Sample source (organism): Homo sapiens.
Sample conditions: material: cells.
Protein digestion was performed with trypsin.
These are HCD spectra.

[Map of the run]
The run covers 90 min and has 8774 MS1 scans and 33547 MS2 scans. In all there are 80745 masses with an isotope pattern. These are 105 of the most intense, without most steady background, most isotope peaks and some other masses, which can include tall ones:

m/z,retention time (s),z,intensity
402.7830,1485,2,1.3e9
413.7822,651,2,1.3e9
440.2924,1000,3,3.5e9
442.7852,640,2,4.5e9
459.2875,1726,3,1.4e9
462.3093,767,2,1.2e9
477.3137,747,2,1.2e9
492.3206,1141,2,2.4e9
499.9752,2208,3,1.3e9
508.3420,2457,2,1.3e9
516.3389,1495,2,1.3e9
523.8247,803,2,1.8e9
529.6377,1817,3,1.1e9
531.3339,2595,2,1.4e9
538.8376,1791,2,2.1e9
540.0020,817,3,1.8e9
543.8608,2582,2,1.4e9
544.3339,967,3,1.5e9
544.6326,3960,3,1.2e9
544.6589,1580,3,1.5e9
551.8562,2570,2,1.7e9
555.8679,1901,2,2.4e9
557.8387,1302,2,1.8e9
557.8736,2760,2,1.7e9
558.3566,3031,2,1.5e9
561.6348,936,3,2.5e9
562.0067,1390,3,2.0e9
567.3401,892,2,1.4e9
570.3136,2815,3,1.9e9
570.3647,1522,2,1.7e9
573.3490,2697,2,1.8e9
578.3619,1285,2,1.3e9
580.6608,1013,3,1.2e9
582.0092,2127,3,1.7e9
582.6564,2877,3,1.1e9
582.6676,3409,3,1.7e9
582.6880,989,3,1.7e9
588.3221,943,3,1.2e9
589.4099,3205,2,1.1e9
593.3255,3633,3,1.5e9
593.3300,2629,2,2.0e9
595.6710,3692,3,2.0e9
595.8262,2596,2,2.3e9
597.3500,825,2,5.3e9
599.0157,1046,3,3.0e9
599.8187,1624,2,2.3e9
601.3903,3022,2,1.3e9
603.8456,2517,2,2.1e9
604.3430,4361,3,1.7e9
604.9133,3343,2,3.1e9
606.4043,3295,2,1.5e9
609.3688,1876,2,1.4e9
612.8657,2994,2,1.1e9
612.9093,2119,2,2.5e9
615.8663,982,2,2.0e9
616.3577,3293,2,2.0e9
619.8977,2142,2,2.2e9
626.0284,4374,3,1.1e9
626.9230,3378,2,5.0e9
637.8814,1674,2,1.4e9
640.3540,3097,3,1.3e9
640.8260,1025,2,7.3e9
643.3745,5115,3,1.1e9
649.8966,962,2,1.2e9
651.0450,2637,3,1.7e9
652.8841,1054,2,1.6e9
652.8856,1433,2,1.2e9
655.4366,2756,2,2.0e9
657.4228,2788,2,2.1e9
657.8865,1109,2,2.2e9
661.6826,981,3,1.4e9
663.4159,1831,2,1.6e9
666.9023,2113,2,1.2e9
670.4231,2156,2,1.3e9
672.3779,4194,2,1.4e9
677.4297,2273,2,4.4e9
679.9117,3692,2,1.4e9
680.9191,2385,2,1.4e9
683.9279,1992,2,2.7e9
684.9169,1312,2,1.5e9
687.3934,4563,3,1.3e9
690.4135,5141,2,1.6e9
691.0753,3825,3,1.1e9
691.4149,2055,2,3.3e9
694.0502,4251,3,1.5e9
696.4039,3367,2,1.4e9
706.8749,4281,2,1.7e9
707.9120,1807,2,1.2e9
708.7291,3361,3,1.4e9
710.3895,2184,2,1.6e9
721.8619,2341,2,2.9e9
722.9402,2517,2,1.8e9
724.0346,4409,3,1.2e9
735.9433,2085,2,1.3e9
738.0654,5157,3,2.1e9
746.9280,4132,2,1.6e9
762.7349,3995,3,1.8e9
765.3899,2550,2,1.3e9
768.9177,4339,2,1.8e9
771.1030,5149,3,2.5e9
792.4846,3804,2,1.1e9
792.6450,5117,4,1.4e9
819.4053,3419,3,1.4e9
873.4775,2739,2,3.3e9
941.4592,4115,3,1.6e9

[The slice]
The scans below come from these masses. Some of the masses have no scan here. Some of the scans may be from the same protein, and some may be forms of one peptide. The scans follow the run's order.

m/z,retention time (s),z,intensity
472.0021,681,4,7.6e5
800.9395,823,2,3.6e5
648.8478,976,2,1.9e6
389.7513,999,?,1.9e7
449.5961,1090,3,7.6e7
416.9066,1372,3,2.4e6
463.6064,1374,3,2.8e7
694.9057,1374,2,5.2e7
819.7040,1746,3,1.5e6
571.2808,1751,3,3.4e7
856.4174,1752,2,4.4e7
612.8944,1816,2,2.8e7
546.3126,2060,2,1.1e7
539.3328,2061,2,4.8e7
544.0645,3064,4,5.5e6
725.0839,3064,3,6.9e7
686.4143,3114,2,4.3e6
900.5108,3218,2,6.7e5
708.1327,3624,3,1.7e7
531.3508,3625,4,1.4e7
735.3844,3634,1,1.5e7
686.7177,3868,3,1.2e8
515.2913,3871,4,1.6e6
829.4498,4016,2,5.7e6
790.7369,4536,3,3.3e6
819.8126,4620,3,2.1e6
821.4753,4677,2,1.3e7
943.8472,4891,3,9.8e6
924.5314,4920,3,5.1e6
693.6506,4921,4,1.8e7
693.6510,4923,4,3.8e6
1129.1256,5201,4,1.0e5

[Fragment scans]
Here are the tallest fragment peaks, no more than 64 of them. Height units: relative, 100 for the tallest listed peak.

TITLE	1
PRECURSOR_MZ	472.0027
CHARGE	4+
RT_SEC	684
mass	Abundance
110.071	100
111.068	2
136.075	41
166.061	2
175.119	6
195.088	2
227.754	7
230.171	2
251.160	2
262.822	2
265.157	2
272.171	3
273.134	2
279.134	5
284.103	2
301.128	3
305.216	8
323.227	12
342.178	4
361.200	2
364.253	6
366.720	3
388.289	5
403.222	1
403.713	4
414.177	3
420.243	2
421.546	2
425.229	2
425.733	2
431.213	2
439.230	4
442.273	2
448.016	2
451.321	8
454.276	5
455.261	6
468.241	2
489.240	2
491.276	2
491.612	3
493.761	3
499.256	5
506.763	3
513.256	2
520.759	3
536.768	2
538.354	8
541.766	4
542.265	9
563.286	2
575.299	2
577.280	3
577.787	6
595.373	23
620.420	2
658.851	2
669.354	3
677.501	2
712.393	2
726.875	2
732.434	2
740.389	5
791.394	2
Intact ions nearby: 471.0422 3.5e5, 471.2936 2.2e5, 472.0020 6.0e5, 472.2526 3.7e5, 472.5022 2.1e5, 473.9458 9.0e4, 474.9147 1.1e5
ID: no confident match

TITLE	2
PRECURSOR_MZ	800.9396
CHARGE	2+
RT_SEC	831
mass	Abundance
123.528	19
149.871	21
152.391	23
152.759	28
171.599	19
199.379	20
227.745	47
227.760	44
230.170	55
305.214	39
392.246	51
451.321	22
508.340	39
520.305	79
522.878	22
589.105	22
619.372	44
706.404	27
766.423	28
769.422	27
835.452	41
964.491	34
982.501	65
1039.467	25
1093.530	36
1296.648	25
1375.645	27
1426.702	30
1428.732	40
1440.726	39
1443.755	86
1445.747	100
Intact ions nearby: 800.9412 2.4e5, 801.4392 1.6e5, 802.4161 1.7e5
ID: [+304.2071]-SQVSEEEGK[+304.2071], probability 0.99
Source protein: Protein 4.1 (EPB41, P11171)
Fragment assignments: 305.214 = whole tag, 392.246 = b1, 451.321 = y1, 508.340 = y2, 520.305 = b2, 619.372 = b3, 706.404 = b4, 766.423 = y4, 835.452 = b5, 964.491 = b6, 982.501 = y6, 1093.530 = b7

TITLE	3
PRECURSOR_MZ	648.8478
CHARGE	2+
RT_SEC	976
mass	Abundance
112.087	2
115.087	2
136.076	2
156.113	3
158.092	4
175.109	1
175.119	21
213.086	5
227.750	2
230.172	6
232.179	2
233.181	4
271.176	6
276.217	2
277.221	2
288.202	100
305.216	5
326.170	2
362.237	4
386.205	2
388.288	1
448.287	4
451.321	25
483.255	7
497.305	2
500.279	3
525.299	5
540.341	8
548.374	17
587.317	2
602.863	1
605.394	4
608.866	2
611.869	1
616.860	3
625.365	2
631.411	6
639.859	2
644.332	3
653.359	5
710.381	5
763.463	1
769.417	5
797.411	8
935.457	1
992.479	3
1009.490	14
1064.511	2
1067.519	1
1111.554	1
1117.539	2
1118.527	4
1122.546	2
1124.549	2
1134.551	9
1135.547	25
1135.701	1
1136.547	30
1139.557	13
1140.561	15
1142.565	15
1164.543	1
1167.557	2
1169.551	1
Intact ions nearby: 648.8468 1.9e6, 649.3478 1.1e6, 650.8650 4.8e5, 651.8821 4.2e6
ID: [+304.2071]-GYQGSPDLR, probability 0.99
Source protein: Dedicator of cytokinesis protein 6 (DOCK6, Q96HP0)
Fragment assignments: 112.087 = immonium R-17, 136.076 = immonium Y, 158.092 = y1-17, 175.119 = y1, 213.086 = internal PD, 271.176 = y2-17, 288.202 = y2, 305.216 = whole tag, 326.170 = internal PDL, 362.237 = b1, 386.205 = y3-17, 483.255 = y4-17, 497.305 = a2, 500.279 = y4, 525.299 = b2, 587.317 = y5, 625.365 = a3, 644.332 = y6, 653.359 = b3, 710.381 = b4, 769.417 = a5, 797.411 = b5, 935.457 = y8, 1009.490 = b7

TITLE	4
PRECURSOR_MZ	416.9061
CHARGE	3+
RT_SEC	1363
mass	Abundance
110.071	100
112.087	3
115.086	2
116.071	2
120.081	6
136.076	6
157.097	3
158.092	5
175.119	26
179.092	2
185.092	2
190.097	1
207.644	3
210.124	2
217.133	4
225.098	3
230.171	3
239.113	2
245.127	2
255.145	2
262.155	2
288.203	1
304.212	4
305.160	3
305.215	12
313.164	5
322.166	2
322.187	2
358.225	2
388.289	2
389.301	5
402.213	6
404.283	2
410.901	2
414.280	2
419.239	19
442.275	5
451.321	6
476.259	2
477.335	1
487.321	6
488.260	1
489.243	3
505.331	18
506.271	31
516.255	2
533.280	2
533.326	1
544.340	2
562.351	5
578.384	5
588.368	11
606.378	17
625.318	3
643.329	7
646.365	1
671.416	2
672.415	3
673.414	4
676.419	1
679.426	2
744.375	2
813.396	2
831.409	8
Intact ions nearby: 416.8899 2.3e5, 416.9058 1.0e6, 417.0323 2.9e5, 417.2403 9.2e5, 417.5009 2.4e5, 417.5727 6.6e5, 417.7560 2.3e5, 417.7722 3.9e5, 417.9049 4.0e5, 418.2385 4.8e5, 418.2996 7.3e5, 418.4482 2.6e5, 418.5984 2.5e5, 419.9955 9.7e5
ID: [+304.2071]-LSTHSPFR, probability 0.99
Source protein: Protein 4.1 (EPB41, P11171)
Fragment assignments: 110.071 = immonium H, 112.087 = immonium R-17, 120.081 = immonium F, 157.097 = internal SP-28, 158.092 = y1-17, 175.119 = y1, 185.092 = internal SP, 210.124 = y3^2, 225.098 = internal HS, 239.113 = internal TH, 245.127 = y4-17^2, 305.160 = y2-17, 305.215 = whole tag, 313.164 = y5-18^2, 322.166 = y5^2, 322.187 = y2, 402.213 = y3-17, 410.901 = precursor-18^3, 419.239 = y3, 477.335 = a2, 487.321 = b2-18, 488.260 = y4-18, 489.243 = y4-17, 505.331 = b2, 506.271 = y4, 578.384 = a3, 588.368 = b3-18, 606.378 = b3, 625.318 = y5-18, 643.329 = y5, 744.375 = y6, 813.396 = y7-18, 831.409 = y7

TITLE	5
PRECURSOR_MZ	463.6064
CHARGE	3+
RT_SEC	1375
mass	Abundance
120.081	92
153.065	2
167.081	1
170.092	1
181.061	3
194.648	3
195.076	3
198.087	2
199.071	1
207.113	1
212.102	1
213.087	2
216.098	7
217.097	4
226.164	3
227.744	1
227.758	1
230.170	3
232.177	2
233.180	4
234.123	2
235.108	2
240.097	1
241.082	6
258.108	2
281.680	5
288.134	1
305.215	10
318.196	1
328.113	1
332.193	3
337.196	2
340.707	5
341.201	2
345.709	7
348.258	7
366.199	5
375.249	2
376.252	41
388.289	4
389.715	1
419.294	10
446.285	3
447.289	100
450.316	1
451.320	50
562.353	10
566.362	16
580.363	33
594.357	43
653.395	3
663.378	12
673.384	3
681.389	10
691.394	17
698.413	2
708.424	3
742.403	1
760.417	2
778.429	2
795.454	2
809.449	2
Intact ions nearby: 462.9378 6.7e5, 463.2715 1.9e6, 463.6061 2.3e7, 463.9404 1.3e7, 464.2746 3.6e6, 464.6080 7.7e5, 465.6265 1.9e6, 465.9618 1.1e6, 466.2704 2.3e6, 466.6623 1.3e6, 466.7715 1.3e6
ID: [+304.2071]-AAFSQEK[+304.2071], probability 0.99
Source protein: STE20/SPS1-related proline-alanine-rich protein kinase (STK39, Q9UEW8)
Fragment assignments: 120.081 = immonium F, 198.087 = internal SQ-18, 207.113 = internal FS-28, 216.098 = internal SQ, 217.097 = internal FS-18, 226.164 = y1^2, 235.108 = internal FS, 240.097 = internal QE-18, 258.108 = internal QE, 281.680 = y2-18^2, 305.215 = whole tag, 345.709 = y3-18^2, 348.258 = a1, 376.252 = b1, 389.715 = y4-17^2, 419.294 = a2, 447.289 = b2, 451.320 = y1, 562.353 = y2-18, 566.362 = a3, 580.363 = y2, 594.357 = b3, 653.395 = a4, 663.378 = b4-18, 681.389 = b4, 691.394 = y3-17, 708.424 = y3, 778.429 = y4-17, 795.454 = y4, 809.449 = b5

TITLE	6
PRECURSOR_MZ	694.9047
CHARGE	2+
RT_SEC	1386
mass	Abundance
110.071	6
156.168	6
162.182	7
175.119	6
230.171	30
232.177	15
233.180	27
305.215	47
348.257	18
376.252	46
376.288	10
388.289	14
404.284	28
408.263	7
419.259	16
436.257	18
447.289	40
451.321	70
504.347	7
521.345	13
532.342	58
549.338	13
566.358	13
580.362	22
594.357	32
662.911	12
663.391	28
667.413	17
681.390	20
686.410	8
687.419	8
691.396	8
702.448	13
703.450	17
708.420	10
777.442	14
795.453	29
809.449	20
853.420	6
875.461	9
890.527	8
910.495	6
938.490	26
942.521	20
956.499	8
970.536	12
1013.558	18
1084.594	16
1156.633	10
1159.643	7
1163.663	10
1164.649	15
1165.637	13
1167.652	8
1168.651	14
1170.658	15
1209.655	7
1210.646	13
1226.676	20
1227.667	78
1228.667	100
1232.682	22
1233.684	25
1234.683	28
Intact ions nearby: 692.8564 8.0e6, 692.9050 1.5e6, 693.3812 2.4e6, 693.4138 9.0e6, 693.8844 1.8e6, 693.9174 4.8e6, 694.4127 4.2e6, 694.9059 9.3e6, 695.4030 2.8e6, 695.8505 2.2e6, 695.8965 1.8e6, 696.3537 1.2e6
The same neutral mass as scan 5, in a different charge state and at about the same time. Shared peaks include scan 5's b2, b3, b4, b5, y1, y2, y3 and y4.
ID: [+304.2071]-AAFSQEK[+304.2071], probability 0.99
Source protein: STE20/SPS1-related proline-alanine-rich protein kinase (STK39, Q9UEW8)
Fragment assignments: 305.215 = whole tag, 348.257 = a1, 376.252 = b1, 447.289 = b2, 451.321 = y1, 566.358 = a3, 580.362 = y2, 594.357 = b3, 681.390 = b4, 691.396 = y3-17, 708.420 = y3, 777.442 = y4-18, 795.453 = y4, 809.449 = b5, 910.495 = a6, 938.490 = b6, 942.521 = y5, 1013.558 = y6

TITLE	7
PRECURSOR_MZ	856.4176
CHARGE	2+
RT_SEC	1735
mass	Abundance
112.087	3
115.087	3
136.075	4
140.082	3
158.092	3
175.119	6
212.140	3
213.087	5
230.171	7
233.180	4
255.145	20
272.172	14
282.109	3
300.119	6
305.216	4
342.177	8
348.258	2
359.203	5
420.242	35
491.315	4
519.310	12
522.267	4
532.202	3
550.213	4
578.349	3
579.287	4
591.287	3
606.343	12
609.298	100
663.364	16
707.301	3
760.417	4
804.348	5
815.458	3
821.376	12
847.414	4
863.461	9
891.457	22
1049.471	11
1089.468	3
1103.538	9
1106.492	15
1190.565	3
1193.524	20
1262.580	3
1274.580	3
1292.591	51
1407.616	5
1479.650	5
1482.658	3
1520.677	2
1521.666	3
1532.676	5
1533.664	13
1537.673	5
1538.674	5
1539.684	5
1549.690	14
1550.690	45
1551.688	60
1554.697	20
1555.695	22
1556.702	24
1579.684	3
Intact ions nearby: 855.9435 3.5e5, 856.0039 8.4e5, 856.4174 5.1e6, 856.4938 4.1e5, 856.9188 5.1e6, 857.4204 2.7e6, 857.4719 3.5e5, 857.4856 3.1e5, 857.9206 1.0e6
ID: [+304.2071]-DVSGPMPDSYSPR, probability 0.99
Source protein: Valine--tRNA ligase (VARS1, P26640)
Fragment assignments: 112.087 = immonium R-17, 136.075 = immonium Y, 158.092 = y1-17, 175.119 = y1, 213.087 = internal PD, 255.145 = y2-17, 272.172 = y2, 282.109 = internal PDS-18, 300.119 = internal PDS, 305.216 = whole tag, 342.177 = y3-17, 359.203 = y3, 420.242 = b1, 491.315 = a2, 519.310 = b2, 522.267 = y4, 550.213 = internal PDSYS, 578.349 = a3, 591.287 = y5-18, 606.343 = b3, 609.298 = y5, 663.364 = b4, 707.301 = y6-17, 760.417 = b5, 804.348 = y7-17, 821.376 = y7, 847.414 = precursor-18^2, 863.461 = a6, 891.457 = b6, 1049.471 = y9, 1089.468 = y10-17, 1103.538 = b8, 1106.492 = y10, 1190.565 = b9, 1193.524 = y11, 1274.580 = y12-18, 1292.591 = y12

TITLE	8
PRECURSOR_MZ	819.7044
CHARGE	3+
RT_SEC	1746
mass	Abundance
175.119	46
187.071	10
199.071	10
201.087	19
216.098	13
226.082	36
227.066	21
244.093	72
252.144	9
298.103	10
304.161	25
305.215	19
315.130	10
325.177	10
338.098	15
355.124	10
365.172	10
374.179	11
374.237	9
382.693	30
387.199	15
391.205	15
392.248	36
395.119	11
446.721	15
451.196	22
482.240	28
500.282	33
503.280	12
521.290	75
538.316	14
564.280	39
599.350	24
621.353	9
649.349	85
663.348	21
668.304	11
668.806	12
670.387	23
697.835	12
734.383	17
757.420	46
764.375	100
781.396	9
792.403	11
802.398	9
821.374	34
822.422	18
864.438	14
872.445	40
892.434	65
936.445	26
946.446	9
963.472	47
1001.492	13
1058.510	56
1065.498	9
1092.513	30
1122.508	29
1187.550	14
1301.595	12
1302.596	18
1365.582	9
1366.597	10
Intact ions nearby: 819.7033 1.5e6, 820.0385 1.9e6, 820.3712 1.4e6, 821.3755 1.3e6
ID: [+304.2071]-SEQDQAENEGEDSAVLM[+15.9949]ER, probability 0.99
Source protein: Eukaryotic translation initiation factor 3 subunit C (EIF3C, Q99613) (or a close relative)
Fragment assignments: 175.119 = y1, 187.071 = internal EG, 201.087 = internal AE, 216.098 = internal QD-28, 244.093 = internal QD, 304.161 = y2, 305.215 = whole tag, 315.130 = internal DQA, 387.199 = y3-64, 392.248 = b1, 451.196 = y3, 500.282 = y4-64, 503.280 = b2-18, 521.290 = b2, 564.280 = y4, 599.350 = y5-64, 621.353 = a3, 649.349 = b3, 663.348 = y5, 670.387 = y6-64, 734.383 = y6, 757.420 = y7-64, 764.375 = b4, 864.438 = a5, 872.445 = y8-64, 892.434 = b5, 936.445 = y8, 946.446 = b6-17, 963.472 = b6, 1001.492 = y9-64, 1058.510 = y10-64, 1065.498 = y9, 1092.513 = b7, 1122.508 = y10, 1187.550 = y11-64, 1301.595 = y12-64, 1302.596 = y12-64 13C, 1365.582 = y12, 1366.597 = y12 13C

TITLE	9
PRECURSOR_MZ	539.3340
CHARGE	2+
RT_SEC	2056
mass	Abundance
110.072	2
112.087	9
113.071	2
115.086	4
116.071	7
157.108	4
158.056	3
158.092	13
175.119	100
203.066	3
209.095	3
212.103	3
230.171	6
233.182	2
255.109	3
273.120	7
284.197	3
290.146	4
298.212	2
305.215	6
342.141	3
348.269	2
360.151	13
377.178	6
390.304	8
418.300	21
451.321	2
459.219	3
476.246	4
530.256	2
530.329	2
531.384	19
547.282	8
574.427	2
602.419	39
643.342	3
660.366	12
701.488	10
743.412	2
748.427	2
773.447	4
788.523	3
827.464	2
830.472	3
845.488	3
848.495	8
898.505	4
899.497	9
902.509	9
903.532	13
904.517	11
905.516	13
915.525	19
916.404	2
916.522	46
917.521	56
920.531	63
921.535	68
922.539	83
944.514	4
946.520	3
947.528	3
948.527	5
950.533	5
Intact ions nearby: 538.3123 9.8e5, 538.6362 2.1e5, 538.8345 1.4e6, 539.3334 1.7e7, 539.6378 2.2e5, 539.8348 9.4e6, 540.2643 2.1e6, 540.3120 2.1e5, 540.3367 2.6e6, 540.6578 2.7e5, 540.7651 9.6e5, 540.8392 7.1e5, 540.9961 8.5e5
ID: [+304.2071]-LLAVSDR, probability 0.99
Source protein: Presequence protease, mitochondrial (PITRM1, Q5JRX3)
Fragment assignments: 112.087 = immonium R-17, 157.108 = y1-18, 158.092 = y1-17, 175.119 = y1, 273.120 = y2-17, 284.197 = internal LAV, 290.146 = y2, 305.215 = whole tag, 360.151 = y3-17, 377.178 = y3, 390.304 = a1, 418.300 = b1, 459.219 = y4-17, 476.246 = y4, 530.256 = y5-17, 530.329 = precursor-18^2, 531.384 = b2, 547.282 = y5, 574.427 = a3, 602.419 = b3, 643.342 = y6-17, 660.366 = y6, 701.488 = b4, 788.523 = b5

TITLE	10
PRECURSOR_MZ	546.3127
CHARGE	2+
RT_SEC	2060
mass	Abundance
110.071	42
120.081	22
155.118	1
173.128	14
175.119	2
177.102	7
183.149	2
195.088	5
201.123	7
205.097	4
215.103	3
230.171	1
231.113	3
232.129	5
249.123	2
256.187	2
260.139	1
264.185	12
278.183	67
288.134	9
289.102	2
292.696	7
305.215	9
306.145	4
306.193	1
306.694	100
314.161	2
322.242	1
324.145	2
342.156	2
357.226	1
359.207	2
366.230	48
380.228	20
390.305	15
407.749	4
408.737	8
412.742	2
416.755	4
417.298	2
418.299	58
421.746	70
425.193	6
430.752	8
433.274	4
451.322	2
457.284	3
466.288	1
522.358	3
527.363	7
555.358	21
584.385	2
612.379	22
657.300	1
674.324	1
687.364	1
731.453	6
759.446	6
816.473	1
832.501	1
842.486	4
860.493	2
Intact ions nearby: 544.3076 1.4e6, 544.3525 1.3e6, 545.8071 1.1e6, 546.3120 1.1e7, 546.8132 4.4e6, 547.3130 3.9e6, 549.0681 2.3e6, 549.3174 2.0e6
ID: [+304.2071]-IHGFTVN, probability 0.90
Source protein: Presequence protease, mitochondrial (PITRM1, Q5JRX3)
Fragment assignments: 110.071 = immonium H, 120.081 = immonium F, 173.128 = internal TV-28, 177.102 = internal GF-28, 195.088 = internal HG, 201.123 = internal TV, 205.097 = internal GF, 215.103 = y2-17, 231.113 = internal FT-18, 232.129 = y2, 249.123 = internal FT, 288.134 = internal GFT-18, 305.215 = whole tag, 306.145 = internal GFT, 342.156 = internal HGF, 380.228 = b4^2, 390.305 = a1, 418.299 = b1, 421.746 = b5-18^2, 430.752 = b5^2, 527.363 = a2, 555.358 = b2, 584.385 = a3, 612.379 = b3, 657.300 = y6-17, 674.324 = y6, 731.453 = a4, 759.446 = b4, 832.501 = a5, 842.486 = b5-18, 860.493 = b5

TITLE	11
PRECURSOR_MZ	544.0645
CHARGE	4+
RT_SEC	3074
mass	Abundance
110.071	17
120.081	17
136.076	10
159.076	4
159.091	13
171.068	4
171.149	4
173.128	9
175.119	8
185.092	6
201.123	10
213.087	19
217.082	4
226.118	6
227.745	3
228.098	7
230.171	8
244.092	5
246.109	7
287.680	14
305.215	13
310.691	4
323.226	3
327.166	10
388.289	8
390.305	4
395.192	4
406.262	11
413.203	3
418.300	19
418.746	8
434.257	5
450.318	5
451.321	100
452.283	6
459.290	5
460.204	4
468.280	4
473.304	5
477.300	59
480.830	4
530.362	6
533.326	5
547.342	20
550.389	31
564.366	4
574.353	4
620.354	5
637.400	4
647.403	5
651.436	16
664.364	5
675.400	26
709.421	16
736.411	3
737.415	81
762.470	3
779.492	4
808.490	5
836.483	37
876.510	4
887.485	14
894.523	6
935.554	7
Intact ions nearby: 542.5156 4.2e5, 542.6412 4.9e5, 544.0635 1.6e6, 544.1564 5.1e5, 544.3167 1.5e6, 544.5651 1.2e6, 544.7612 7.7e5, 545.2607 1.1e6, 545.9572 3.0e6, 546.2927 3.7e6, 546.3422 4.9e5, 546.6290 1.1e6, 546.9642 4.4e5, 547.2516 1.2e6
ID: [+304.2071]-TAPYVVTGSVDQTVK[+304.2071], probability 0.99
Source protein: Platelet-activating factor acetylhydrolase IB subunit beta (PAFAH1B1, P43034)
Fragment assignments: 136.076 = immonium Y, 159.076 = internal TG, 173.128 = internal VT-28, 201.123 = internal VT, 228.098 = internal TGS-18, 244.092 = internal DQ, 246.109 = internal TGS, 305.215 = whole tag, 406.262 = b1, 451.321 = y1, 459.290 = b2-18, 477.300 = b2, 550.389 = y2, 574.353 = b3, 651.436 = y3, 709.421 = a4, 737.415 = b4, 762.470 = y4-17, 779.492 = y4, 808.490 = a5, 836.483 = b5, 876.510 = y5-18, 894.523 = y5, 935.554 = b6

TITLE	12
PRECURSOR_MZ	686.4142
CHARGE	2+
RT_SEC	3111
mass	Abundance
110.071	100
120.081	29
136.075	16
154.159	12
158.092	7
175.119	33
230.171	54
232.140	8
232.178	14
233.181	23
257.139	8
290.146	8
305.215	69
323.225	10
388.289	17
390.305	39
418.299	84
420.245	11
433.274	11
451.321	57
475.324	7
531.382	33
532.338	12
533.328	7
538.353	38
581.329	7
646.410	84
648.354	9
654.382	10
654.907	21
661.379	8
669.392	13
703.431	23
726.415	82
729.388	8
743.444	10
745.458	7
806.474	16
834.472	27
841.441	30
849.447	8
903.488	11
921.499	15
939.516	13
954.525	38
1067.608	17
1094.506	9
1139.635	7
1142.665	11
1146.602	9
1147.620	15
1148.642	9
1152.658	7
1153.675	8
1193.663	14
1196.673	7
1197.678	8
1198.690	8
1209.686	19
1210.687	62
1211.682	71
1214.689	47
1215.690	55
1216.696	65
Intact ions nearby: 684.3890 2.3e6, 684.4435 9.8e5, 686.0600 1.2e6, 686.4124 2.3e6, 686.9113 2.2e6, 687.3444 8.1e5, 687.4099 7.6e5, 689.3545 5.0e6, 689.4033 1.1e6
ID: [+304.2071]-LLDGMSK[+304.2071], probability 0.99
Source protein: ATR-interacting protein (ATRIP, Q8WXE1)
Fragment assignments: 305.215 = whole tag, 390.305 = a1, 418.299 = b1, 451.321 = y1, 531.382 = b2, 538.353 = y2, 646.410 = b3, 669.392 = y3, 703.431 = b4, 726.415 = y4, 806.474 = a5, 834.472 = b5, 841.441 = y5, 903.488 = b6-18, 921.499 = b6, 954.525 = y6

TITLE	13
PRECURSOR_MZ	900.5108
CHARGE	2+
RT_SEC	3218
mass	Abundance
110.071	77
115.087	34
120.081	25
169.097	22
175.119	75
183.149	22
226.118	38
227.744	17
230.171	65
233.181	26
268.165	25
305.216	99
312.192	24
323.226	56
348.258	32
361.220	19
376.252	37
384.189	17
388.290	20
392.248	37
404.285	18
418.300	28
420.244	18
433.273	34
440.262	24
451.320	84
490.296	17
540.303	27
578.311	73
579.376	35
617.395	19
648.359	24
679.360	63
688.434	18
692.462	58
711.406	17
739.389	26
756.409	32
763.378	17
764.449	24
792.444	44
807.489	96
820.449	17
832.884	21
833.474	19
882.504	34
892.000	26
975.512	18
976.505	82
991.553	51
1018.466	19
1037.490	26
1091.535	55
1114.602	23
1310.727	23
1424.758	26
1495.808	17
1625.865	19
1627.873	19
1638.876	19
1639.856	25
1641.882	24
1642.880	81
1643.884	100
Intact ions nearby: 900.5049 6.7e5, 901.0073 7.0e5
ID: [+304.2071]-AGGPVATSVPIGWQR, probability 0.90
Source protein: Methyl-CpG-binding domain protein 6 (MBD6, Q96DN6)
Fragment assignments: 175.119 = y1, 305.216 = whole tag, 348.258 = a1, 376.252 = b1, 433.273 = b2, 490.296 = b3, 739.389 = y6-17, 756.409 = y6, 892.000 = precursor-17^2, 1114.602 = y10, 1310.727 = y12, 1424.758 = y14

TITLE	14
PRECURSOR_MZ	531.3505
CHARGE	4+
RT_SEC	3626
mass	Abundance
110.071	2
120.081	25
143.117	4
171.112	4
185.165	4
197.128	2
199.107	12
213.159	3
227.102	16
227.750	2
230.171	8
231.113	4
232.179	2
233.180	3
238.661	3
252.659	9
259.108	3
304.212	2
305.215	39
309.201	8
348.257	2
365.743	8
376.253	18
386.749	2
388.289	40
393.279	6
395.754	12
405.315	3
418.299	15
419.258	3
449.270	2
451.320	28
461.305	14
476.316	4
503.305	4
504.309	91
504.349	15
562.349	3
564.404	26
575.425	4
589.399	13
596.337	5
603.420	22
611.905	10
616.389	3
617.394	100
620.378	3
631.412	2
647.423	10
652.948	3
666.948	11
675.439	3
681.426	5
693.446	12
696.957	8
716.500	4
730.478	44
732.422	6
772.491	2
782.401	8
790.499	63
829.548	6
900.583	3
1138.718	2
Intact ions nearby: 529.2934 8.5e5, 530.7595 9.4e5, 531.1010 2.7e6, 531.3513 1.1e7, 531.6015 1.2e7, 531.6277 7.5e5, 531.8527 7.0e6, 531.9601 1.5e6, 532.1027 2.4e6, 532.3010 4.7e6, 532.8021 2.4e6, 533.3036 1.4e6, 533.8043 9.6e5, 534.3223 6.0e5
ID: [+304.2071]-AQILVAK[+304.2071]PELK[+304.2071], probability 0.99
Source protein: Chromobox protein homolog 2 (CBX2, Q14781)
Fragment assignments: 143.117 = internal VA-28, 171.112 = internal VA, 185.165 = internal LV-28, 199.107 = internal PE-28, 213.159 = internal LV, 227.102 = internal PE, 305.215 = whole tag, 348.257 = a1, 376.253 = b1, 386.749 = y4-18^2, 395.754 = y4^2, 451.320 = y1, 476.316 = a2, 504.309 = b2, 504.349 = internal AK[+304.2071], 564.404 = y2, 589.399 = a3, 611.905 = y5^2, 617.394 = b3, 647.423 = y6^2, 666.948 = b7^2, 675.439 = y3-18, 693.446 = y3, 696.957 = y7^2, 716.500 = internal LVAK[+304.2071], 730.478 = b4, 772.491 = y4-18, 790.499 = y4, 829.548 = b5, 900.583 = b6

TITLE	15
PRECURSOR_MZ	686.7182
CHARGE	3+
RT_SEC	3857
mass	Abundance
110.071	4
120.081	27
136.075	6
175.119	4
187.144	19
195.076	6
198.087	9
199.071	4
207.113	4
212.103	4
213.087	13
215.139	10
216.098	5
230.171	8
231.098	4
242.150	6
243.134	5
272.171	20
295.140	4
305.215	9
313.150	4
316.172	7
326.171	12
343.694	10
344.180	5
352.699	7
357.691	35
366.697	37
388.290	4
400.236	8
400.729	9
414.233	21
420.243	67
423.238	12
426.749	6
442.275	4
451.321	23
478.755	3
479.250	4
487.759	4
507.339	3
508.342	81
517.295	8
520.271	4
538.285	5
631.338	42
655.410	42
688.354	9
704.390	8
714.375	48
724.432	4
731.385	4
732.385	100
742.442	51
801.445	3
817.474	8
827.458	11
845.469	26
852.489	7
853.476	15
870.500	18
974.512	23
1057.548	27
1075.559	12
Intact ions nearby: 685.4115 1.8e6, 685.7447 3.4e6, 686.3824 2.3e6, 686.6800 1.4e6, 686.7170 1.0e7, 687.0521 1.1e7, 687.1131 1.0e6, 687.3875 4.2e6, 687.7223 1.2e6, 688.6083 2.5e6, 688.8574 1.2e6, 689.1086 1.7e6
ID: [+304.2071]-DPNTIETLQSFGK[+304.2071], probability 0.99
Source protein: Presequence protease, mitochondrial (PITRM1, Q5JRX3)
Fragment assignments: 120.081 = immonium F, 187.144 = internal TI-28, 198.087 = internal NT-18, 212.103 = internal PN, 213.087 = internal ET-18, 215.139 = internal TI, 216.098 = internal NT, 231.098 = internal ET, 242.150 = internal LQ, 243.134 = internal IE, 295.140 = internal PNT-18, 305.215 = whole tag, 313.150 = internal PNT, 326.171 = internal TIE-18, 344.180 = internal TIE, 420.243 = b1, 426.749 = y5-18^2, 451.321 = y1, 508.342 = y2, 517.295 = b2, 631.338 = b3, 655.410 = y3, 704.390 = a4, 714.375 = b4-18, 724.432 = y4-18, 732.385 = b4, 742.442 = y4, 817.474 = a5, 827.458 = b5-18, 845.469 = b5, 852.489 = y5-18, 853.476 = y5-17, 870.500 = y5, 974.512 = b6, 1057.548 = b7-18, 1075.559 = b7

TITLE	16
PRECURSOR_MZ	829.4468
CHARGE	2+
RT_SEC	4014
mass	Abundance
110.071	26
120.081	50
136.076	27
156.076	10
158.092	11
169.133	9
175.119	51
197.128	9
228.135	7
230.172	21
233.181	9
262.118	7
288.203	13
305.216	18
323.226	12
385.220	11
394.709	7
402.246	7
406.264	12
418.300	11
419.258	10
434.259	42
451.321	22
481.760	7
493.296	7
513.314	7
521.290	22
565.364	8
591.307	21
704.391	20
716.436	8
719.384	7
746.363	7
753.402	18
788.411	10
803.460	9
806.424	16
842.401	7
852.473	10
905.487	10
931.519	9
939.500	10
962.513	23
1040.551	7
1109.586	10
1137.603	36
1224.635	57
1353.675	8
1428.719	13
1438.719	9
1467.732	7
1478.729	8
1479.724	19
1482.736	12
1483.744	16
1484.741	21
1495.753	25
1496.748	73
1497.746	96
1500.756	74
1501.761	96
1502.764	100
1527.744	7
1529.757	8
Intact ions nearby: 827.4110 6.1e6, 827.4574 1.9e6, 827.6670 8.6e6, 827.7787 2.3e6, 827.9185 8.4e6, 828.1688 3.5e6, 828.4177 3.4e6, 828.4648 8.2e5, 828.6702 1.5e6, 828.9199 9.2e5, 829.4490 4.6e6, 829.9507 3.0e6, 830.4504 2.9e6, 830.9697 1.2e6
ID: [+304.2071]-ESPTSVGFFNLR, probability 0.99
Source protein: Chromobox protein homolog 2 (CBX2, Q14781)
Fragment assignments: 120.081 = immonium F, 158.092 = y1-17, 175.119 = y1, 288.203 = y2, 305.216 = whole tag, 385.220 = y3-17, 402.246 = y3, 406.264 = a1, 434.259 = b1, 493.296 = a2, 521.290 = b2, 719.384 = b4, 753.402 = y6, 788.411 = b5-18, 806.424 = b5, 852.473 = y7, 905.487 = b6, 939.500 = y8, 962.513 = b7, 1040.551 = y9, 1109.586 = b8, 1137.603 = y10, 1224.635 = y11, 1353.675 = b10-17

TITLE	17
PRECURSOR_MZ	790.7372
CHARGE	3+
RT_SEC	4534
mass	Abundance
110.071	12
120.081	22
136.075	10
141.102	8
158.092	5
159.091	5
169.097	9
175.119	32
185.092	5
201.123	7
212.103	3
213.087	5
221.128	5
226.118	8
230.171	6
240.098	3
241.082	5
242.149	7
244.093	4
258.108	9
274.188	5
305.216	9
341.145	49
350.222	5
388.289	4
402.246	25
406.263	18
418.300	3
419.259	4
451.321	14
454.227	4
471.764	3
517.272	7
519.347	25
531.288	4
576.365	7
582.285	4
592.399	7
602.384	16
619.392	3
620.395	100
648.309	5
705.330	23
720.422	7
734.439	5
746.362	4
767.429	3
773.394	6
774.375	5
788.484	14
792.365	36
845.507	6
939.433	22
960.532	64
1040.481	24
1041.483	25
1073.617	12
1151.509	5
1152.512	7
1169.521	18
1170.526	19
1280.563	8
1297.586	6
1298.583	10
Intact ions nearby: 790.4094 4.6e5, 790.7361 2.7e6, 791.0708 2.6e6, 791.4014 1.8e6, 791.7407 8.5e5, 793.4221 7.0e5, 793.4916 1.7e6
ID: [+304.2071]-TLTPAGDLQETFSGMDQVR, probability 0.99
Source protein: Presequence protease, mitochondrial (PITRM1, Q5JRX3)
Fragment assignments: 120.081 = immonium F, 141.102 = internal PA-28, 158.092 = y1-17, 169.097 = internal PA, 175.119 = y1, 226.118 = internal PAG, 240.098 = internal QE-18, 242.149 = internal LQ, 244.093 = internal DQ, 258.108 = internal QE, 274.188 = y2, 305.216 = whole tag, 341.145 = internal PAGD, 402.246 = y3, 406.263 = b1, 454.227 = internal PAGDL, 517.272 = y4, 519.347 = b2, 582.285 = internal PAGDLQ, 592.399 = a3, 602.384 = b3-18, 620.395 = b3, 648.309 = y5, 705.330 = y6, 788.484 = b5, 792.365 = y7, 845.507 = b6, 939.433 = y8, 960.532 = b7, 1040.481 = y9, 1041.483 = y9 13C, 1073.617 = b8, 1151.509 = y10-18, 1152.512 = y10-18 13C, 1169.521 = y10, 1170.526 = y10 13C, 1280.563 = y11-17, 1297.586 = y11

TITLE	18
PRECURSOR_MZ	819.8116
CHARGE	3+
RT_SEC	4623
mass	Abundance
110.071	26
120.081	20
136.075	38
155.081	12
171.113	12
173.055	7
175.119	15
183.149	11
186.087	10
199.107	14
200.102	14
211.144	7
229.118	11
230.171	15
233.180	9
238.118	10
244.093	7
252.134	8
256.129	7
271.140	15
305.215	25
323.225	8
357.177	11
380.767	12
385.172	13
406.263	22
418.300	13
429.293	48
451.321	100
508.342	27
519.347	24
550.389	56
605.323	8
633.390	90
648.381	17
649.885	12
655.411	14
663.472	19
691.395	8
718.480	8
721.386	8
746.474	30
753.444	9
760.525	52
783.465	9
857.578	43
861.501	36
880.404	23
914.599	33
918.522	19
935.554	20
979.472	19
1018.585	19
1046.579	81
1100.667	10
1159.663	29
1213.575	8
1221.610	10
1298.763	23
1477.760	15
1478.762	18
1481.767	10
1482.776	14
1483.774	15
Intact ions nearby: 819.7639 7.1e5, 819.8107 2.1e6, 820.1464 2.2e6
ID: [+304.2071]-TLNIN[+0.9840]GQIPTGEGPPLVK[+304.2071], probability 0.99
Source protein: Protein 4.1 (EPB41, P11171)
Fragment assignments: 155.081 = internal GP, 171.113 = internal PT-28, 173.055 = internal N[+0.9840]G, 183.149 = internal IP-28, 186.087 = internal GQ, 199.107 = internal PT, 211.144 = internal IP, 229.118 = internal IN[+0.9840], 238.118 = internal PTG-18, 244.093 = internal GEG, 252.134 = internal GPP, 256.129 = internal PTG, 305.215 = whole tag, 380.767 = y4^2, 385.172 = internal PTGE, 406.263 = b1, 429.293 = y5^2, 451.321 = y1, 519.347 = b2, 550.389 = y2, 633.390 = b3, 649.885 = y10^2, 663.472 = y3, 718.480 = a4, 746.474 = b4, 760.525 = y4, 857.578 = y5, 861.501 = b5, 914.599 = y6, 918.522 = b6, 1018.585 = a7, 1046.579 = b7, 1100.667 = y8, 1159.663 = b8, 1298.763 = y10

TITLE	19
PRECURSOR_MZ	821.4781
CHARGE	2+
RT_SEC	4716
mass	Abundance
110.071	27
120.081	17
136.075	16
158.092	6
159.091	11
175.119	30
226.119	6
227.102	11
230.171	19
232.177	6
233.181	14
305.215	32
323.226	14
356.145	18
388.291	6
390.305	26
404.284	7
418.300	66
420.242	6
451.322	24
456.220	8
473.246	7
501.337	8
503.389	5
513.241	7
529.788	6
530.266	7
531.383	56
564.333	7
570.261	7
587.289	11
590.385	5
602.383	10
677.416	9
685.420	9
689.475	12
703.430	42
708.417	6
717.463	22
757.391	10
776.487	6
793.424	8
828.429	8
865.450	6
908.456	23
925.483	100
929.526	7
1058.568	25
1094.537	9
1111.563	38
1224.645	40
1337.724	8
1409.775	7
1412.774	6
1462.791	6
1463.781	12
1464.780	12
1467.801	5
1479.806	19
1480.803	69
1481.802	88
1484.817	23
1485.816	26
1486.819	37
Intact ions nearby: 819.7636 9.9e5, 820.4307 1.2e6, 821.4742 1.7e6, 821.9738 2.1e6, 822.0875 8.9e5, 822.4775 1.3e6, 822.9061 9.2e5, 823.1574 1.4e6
ID: [+304.2071]-LLWPAGLGGPGGSR, probability 0.99
Source protein: Valine--tRNA ligase (VARS1, P26640)
Fragment assignments: 158.092 = y1-17, 159.091 = immonium W, 175.119 = y1, 226.119 = internal PAG, 305.215 = whole tag, 390.305 = a1, 418.300 = b1, 456.220 = y5-17, 473.246 = y5, 503.389 = a2, 513.241 = y6-17, 530.266 = y6, 531.383 = b2, 570.261 = y7-17, 587.289 = y7, 689.475 = a3, 717.463 = b3, 757.391 = y9, 828.429 = y10, 908.456 = y11-17, 925.483 = y11, 1094.537 = y12-17, 1111.563 = y12, 1224.645 = y13

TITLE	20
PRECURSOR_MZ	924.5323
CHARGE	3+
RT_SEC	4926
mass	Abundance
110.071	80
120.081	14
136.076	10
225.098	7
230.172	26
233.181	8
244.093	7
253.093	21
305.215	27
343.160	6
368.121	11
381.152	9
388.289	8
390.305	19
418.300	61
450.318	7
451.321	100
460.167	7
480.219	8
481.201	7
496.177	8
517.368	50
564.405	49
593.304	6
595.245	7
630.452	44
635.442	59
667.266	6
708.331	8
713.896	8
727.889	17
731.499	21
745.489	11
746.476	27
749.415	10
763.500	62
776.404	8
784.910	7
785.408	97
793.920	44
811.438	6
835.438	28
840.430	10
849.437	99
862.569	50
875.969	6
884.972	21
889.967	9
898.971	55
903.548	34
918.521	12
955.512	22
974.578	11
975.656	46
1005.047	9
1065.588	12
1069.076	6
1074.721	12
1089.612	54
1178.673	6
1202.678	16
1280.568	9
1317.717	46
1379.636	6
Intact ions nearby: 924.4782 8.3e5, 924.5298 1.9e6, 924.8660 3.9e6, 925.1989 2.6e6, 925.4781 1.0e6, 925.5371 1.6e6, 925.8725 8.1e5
ID: [+304.2071]-IVITGDADIDHDQVLVQAIK[+304.2071], probability 0.99
Source protein: Protein 4.1 (EPB41, P11171)
Fragment assignments: 110.071 = immonium H, 225.098 = internal DH-28, 244.093 = internal DQ, 253.093 = internal DH, 305.215 = whole tag, 343.160 = internal DQV, 368.121 = internal DHD, 381.152 = internal HDQ, 390.305 = a1, 418.300 = b1, 451.321 = y1, 480.219 = internal HDQV, 481.201 = internal DIDH, 496.177 = internal DHDQ, 517.368 = b2, 564.405 = y2, 630.452 = b3, 635.442 = y3, 727.889 = b11^2, 731.499 = b4, 745.489 = y4-18, 746.476 = y4-17, 763.500 = y4, 776.404 = b12-18^2, 785.408 = b12^2, 840.430 = b13-18^2, 849.437 = b13^2, 862.569 = y5, 889.967 = b14-18^2, 898.971 = b14^2, 903.548 = b6, 918.521 = precursor-18^3, 955.512 = b15^2, 974.578 = b7, 975.656 = y6, 1005.047 = b16^2, 1069.076 = b17^2, 1074.721 = y7, 1089.612 = b8, 1317.717 = b10

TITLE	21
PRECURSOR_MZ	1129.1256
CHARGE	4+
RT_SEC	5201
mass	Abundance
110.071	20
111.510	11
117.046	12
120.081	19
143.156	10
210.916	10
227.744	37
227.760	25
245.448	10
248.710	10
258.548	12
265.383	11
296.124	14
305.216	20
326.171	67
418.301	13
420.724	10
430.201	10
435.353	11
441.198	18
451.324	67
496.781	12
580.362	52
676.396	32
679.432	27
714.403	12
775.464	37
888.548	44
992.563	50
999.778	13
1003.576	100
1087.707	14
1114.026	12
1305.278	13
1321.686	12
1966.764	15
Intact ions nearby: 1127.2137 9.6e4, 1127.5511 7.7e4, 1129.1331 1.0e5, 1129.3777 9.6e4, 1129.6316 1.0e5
ID: [+304.2071]-SLGNVIDPLDVIYGISLQGLHNQLLNSNLDPSEVEK[+304.2071] with an M+1 precursor, probability 0.50
Source protein: Valine--tRNA ligase (VARS1, P26640), if the peptide is right
Fragment assignments: 110.071 = immonium H, 305.216 = whole tag, 326.171 = internal IDP, 441.198 = internal DPLD, 451.324 = y1, 496.781 = y6^2, 580.362 = y2, 676.396 = b4, 679.432 = y3, 775.464 = b5, 888.548 = b6, 992.563 = y6, 1003.576 = b7

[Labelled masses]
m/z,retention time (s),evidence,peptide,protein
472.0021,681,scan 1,unknown,-
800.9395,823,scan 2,[+304.2071]-SQVSEEEGK[+304.2071],EPB41
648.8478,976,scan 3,[+304.2071]-GYQGSPDLR,DOCK6
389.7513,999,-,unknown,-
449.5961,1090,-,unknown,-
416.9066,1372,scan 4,[+304.2071]-LSTHSPFR,EPB41
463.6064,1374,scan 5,[+304.2071]-AAFSQEK[+304.2071],STK39
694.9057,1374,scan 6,[+304.2071]-AAFSQEK[+304.2071],STK39
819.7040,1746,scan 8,[+304.2071]-SEQDQAENEGEDSAVLM[+15.9949]ER,EIF3C (or a close relative)
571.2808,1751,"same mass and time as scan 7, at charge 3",[+304.2071]-DVSGPMPDSYSPR,VARS1
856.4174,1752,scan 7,[+304.2071]-DVSGPMPDSYSPR,VARS1
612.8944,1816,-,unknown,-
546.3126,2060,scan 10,[+304.2071]-IHGFTVN,PITRM1
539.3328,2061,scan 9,[+304.2071]-LLAVSDR,PITRM1
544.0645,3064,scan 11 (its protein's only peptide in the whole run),[+304.2071]-TAPYVVTGSVDQTVK[+304.2071],PAFAH1B1 (rests on one peptide)
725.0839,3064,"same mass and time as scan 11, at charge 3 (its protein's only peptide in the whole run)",[+304.2071]-TAPYVVTGSVDQTVK[+304.2071],PAFAH1B1 (rests on one peptide)
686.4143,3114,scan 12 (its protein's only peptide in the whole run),[+304.2071]-LLDGMSK[+304.2071],ATRIP (rests on one peptide)
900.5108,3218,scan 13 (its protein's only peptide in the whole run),[+304.2071]-AGGPVATSVPIGWQR,MBD6 (rests on one peptide)
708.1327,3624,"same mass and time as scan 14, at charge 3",[+304.2071]-AQILVAK[+304.2071]PELK[+304.2071],CBX2
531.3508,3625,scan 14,[+304.2071]-AQILVAK[+304.2071]PELK[+304.2071],CBX2
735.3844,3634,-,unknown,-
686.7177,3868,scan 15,[+304.2071]-DPNTIETLQSFGK[+304.2071],PITRM1
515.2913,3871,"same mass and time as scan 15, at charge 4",[+304.2071]-DPNTIETLQSFGK[+304.2071],PITRM1
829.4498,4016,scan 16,[+304.2071]-ESPTSVGFFNLR,CBX2
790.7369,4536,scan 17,[+304.2071]-TLTPAGDLQETFSGMDQVR,PITRM1
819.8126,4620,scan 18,[+304.2071]-TLNIN[+0.9840]GQIPTGEGPPLVK[+304.2071],EPB41
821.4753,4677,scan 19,[+304.2071]-LLWPAGLGGPGGSR,VARS1
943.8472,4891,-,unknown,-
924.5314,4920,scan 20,[+304.2071]-IVITGDADIDHDQVLVQAIK[+304.2071],EPB41
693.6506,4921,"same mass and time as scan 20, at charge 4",[+304.2071]-IVITGDADIDHDQVLVQAIK[+304.2071],EPB41
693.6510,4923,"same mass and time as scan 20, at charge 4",[+304.2071]-IVITGDADIDHDQVLVQAIK[+304.2071],EPB41
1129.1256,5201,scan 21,[+304.2071]-SLGNVIDPLDVIYGISLQGLHNQLLNSNLDPSEVEK[+304.2071] with an M+1 precursor (only a guess),"VARS1, if the peptide is right"

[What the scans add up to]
- Scans 2, 4, 18 and 20: 4 peptides of Protein 4.1 (EPB41, P11171). These scans cover residues 92-100, 708-733 and 820-839 of its 864 residues.
- Scans 7 and 19: 2 peptides of Valine--tRNA ligase (VARS1, P26640). These scans cover residues 78-91 and 291-303 of its 1264 residues. Scan 21 may belong here too.
- Scans 9, 10, 15 and 17: 4 peptides of Presequence protease, mitochondrial (PITRM1, Q5JRX3). These scans cover residues 46-52, 729-747, 925-937 and 1001-1007 of its 1037 residues.
- Scans 14 and 16: 2 peptides of Chromobox protein homolog 2 (CBX2, Q14781). These scans cover residues 147-157 and 519-530 of its 532 residues.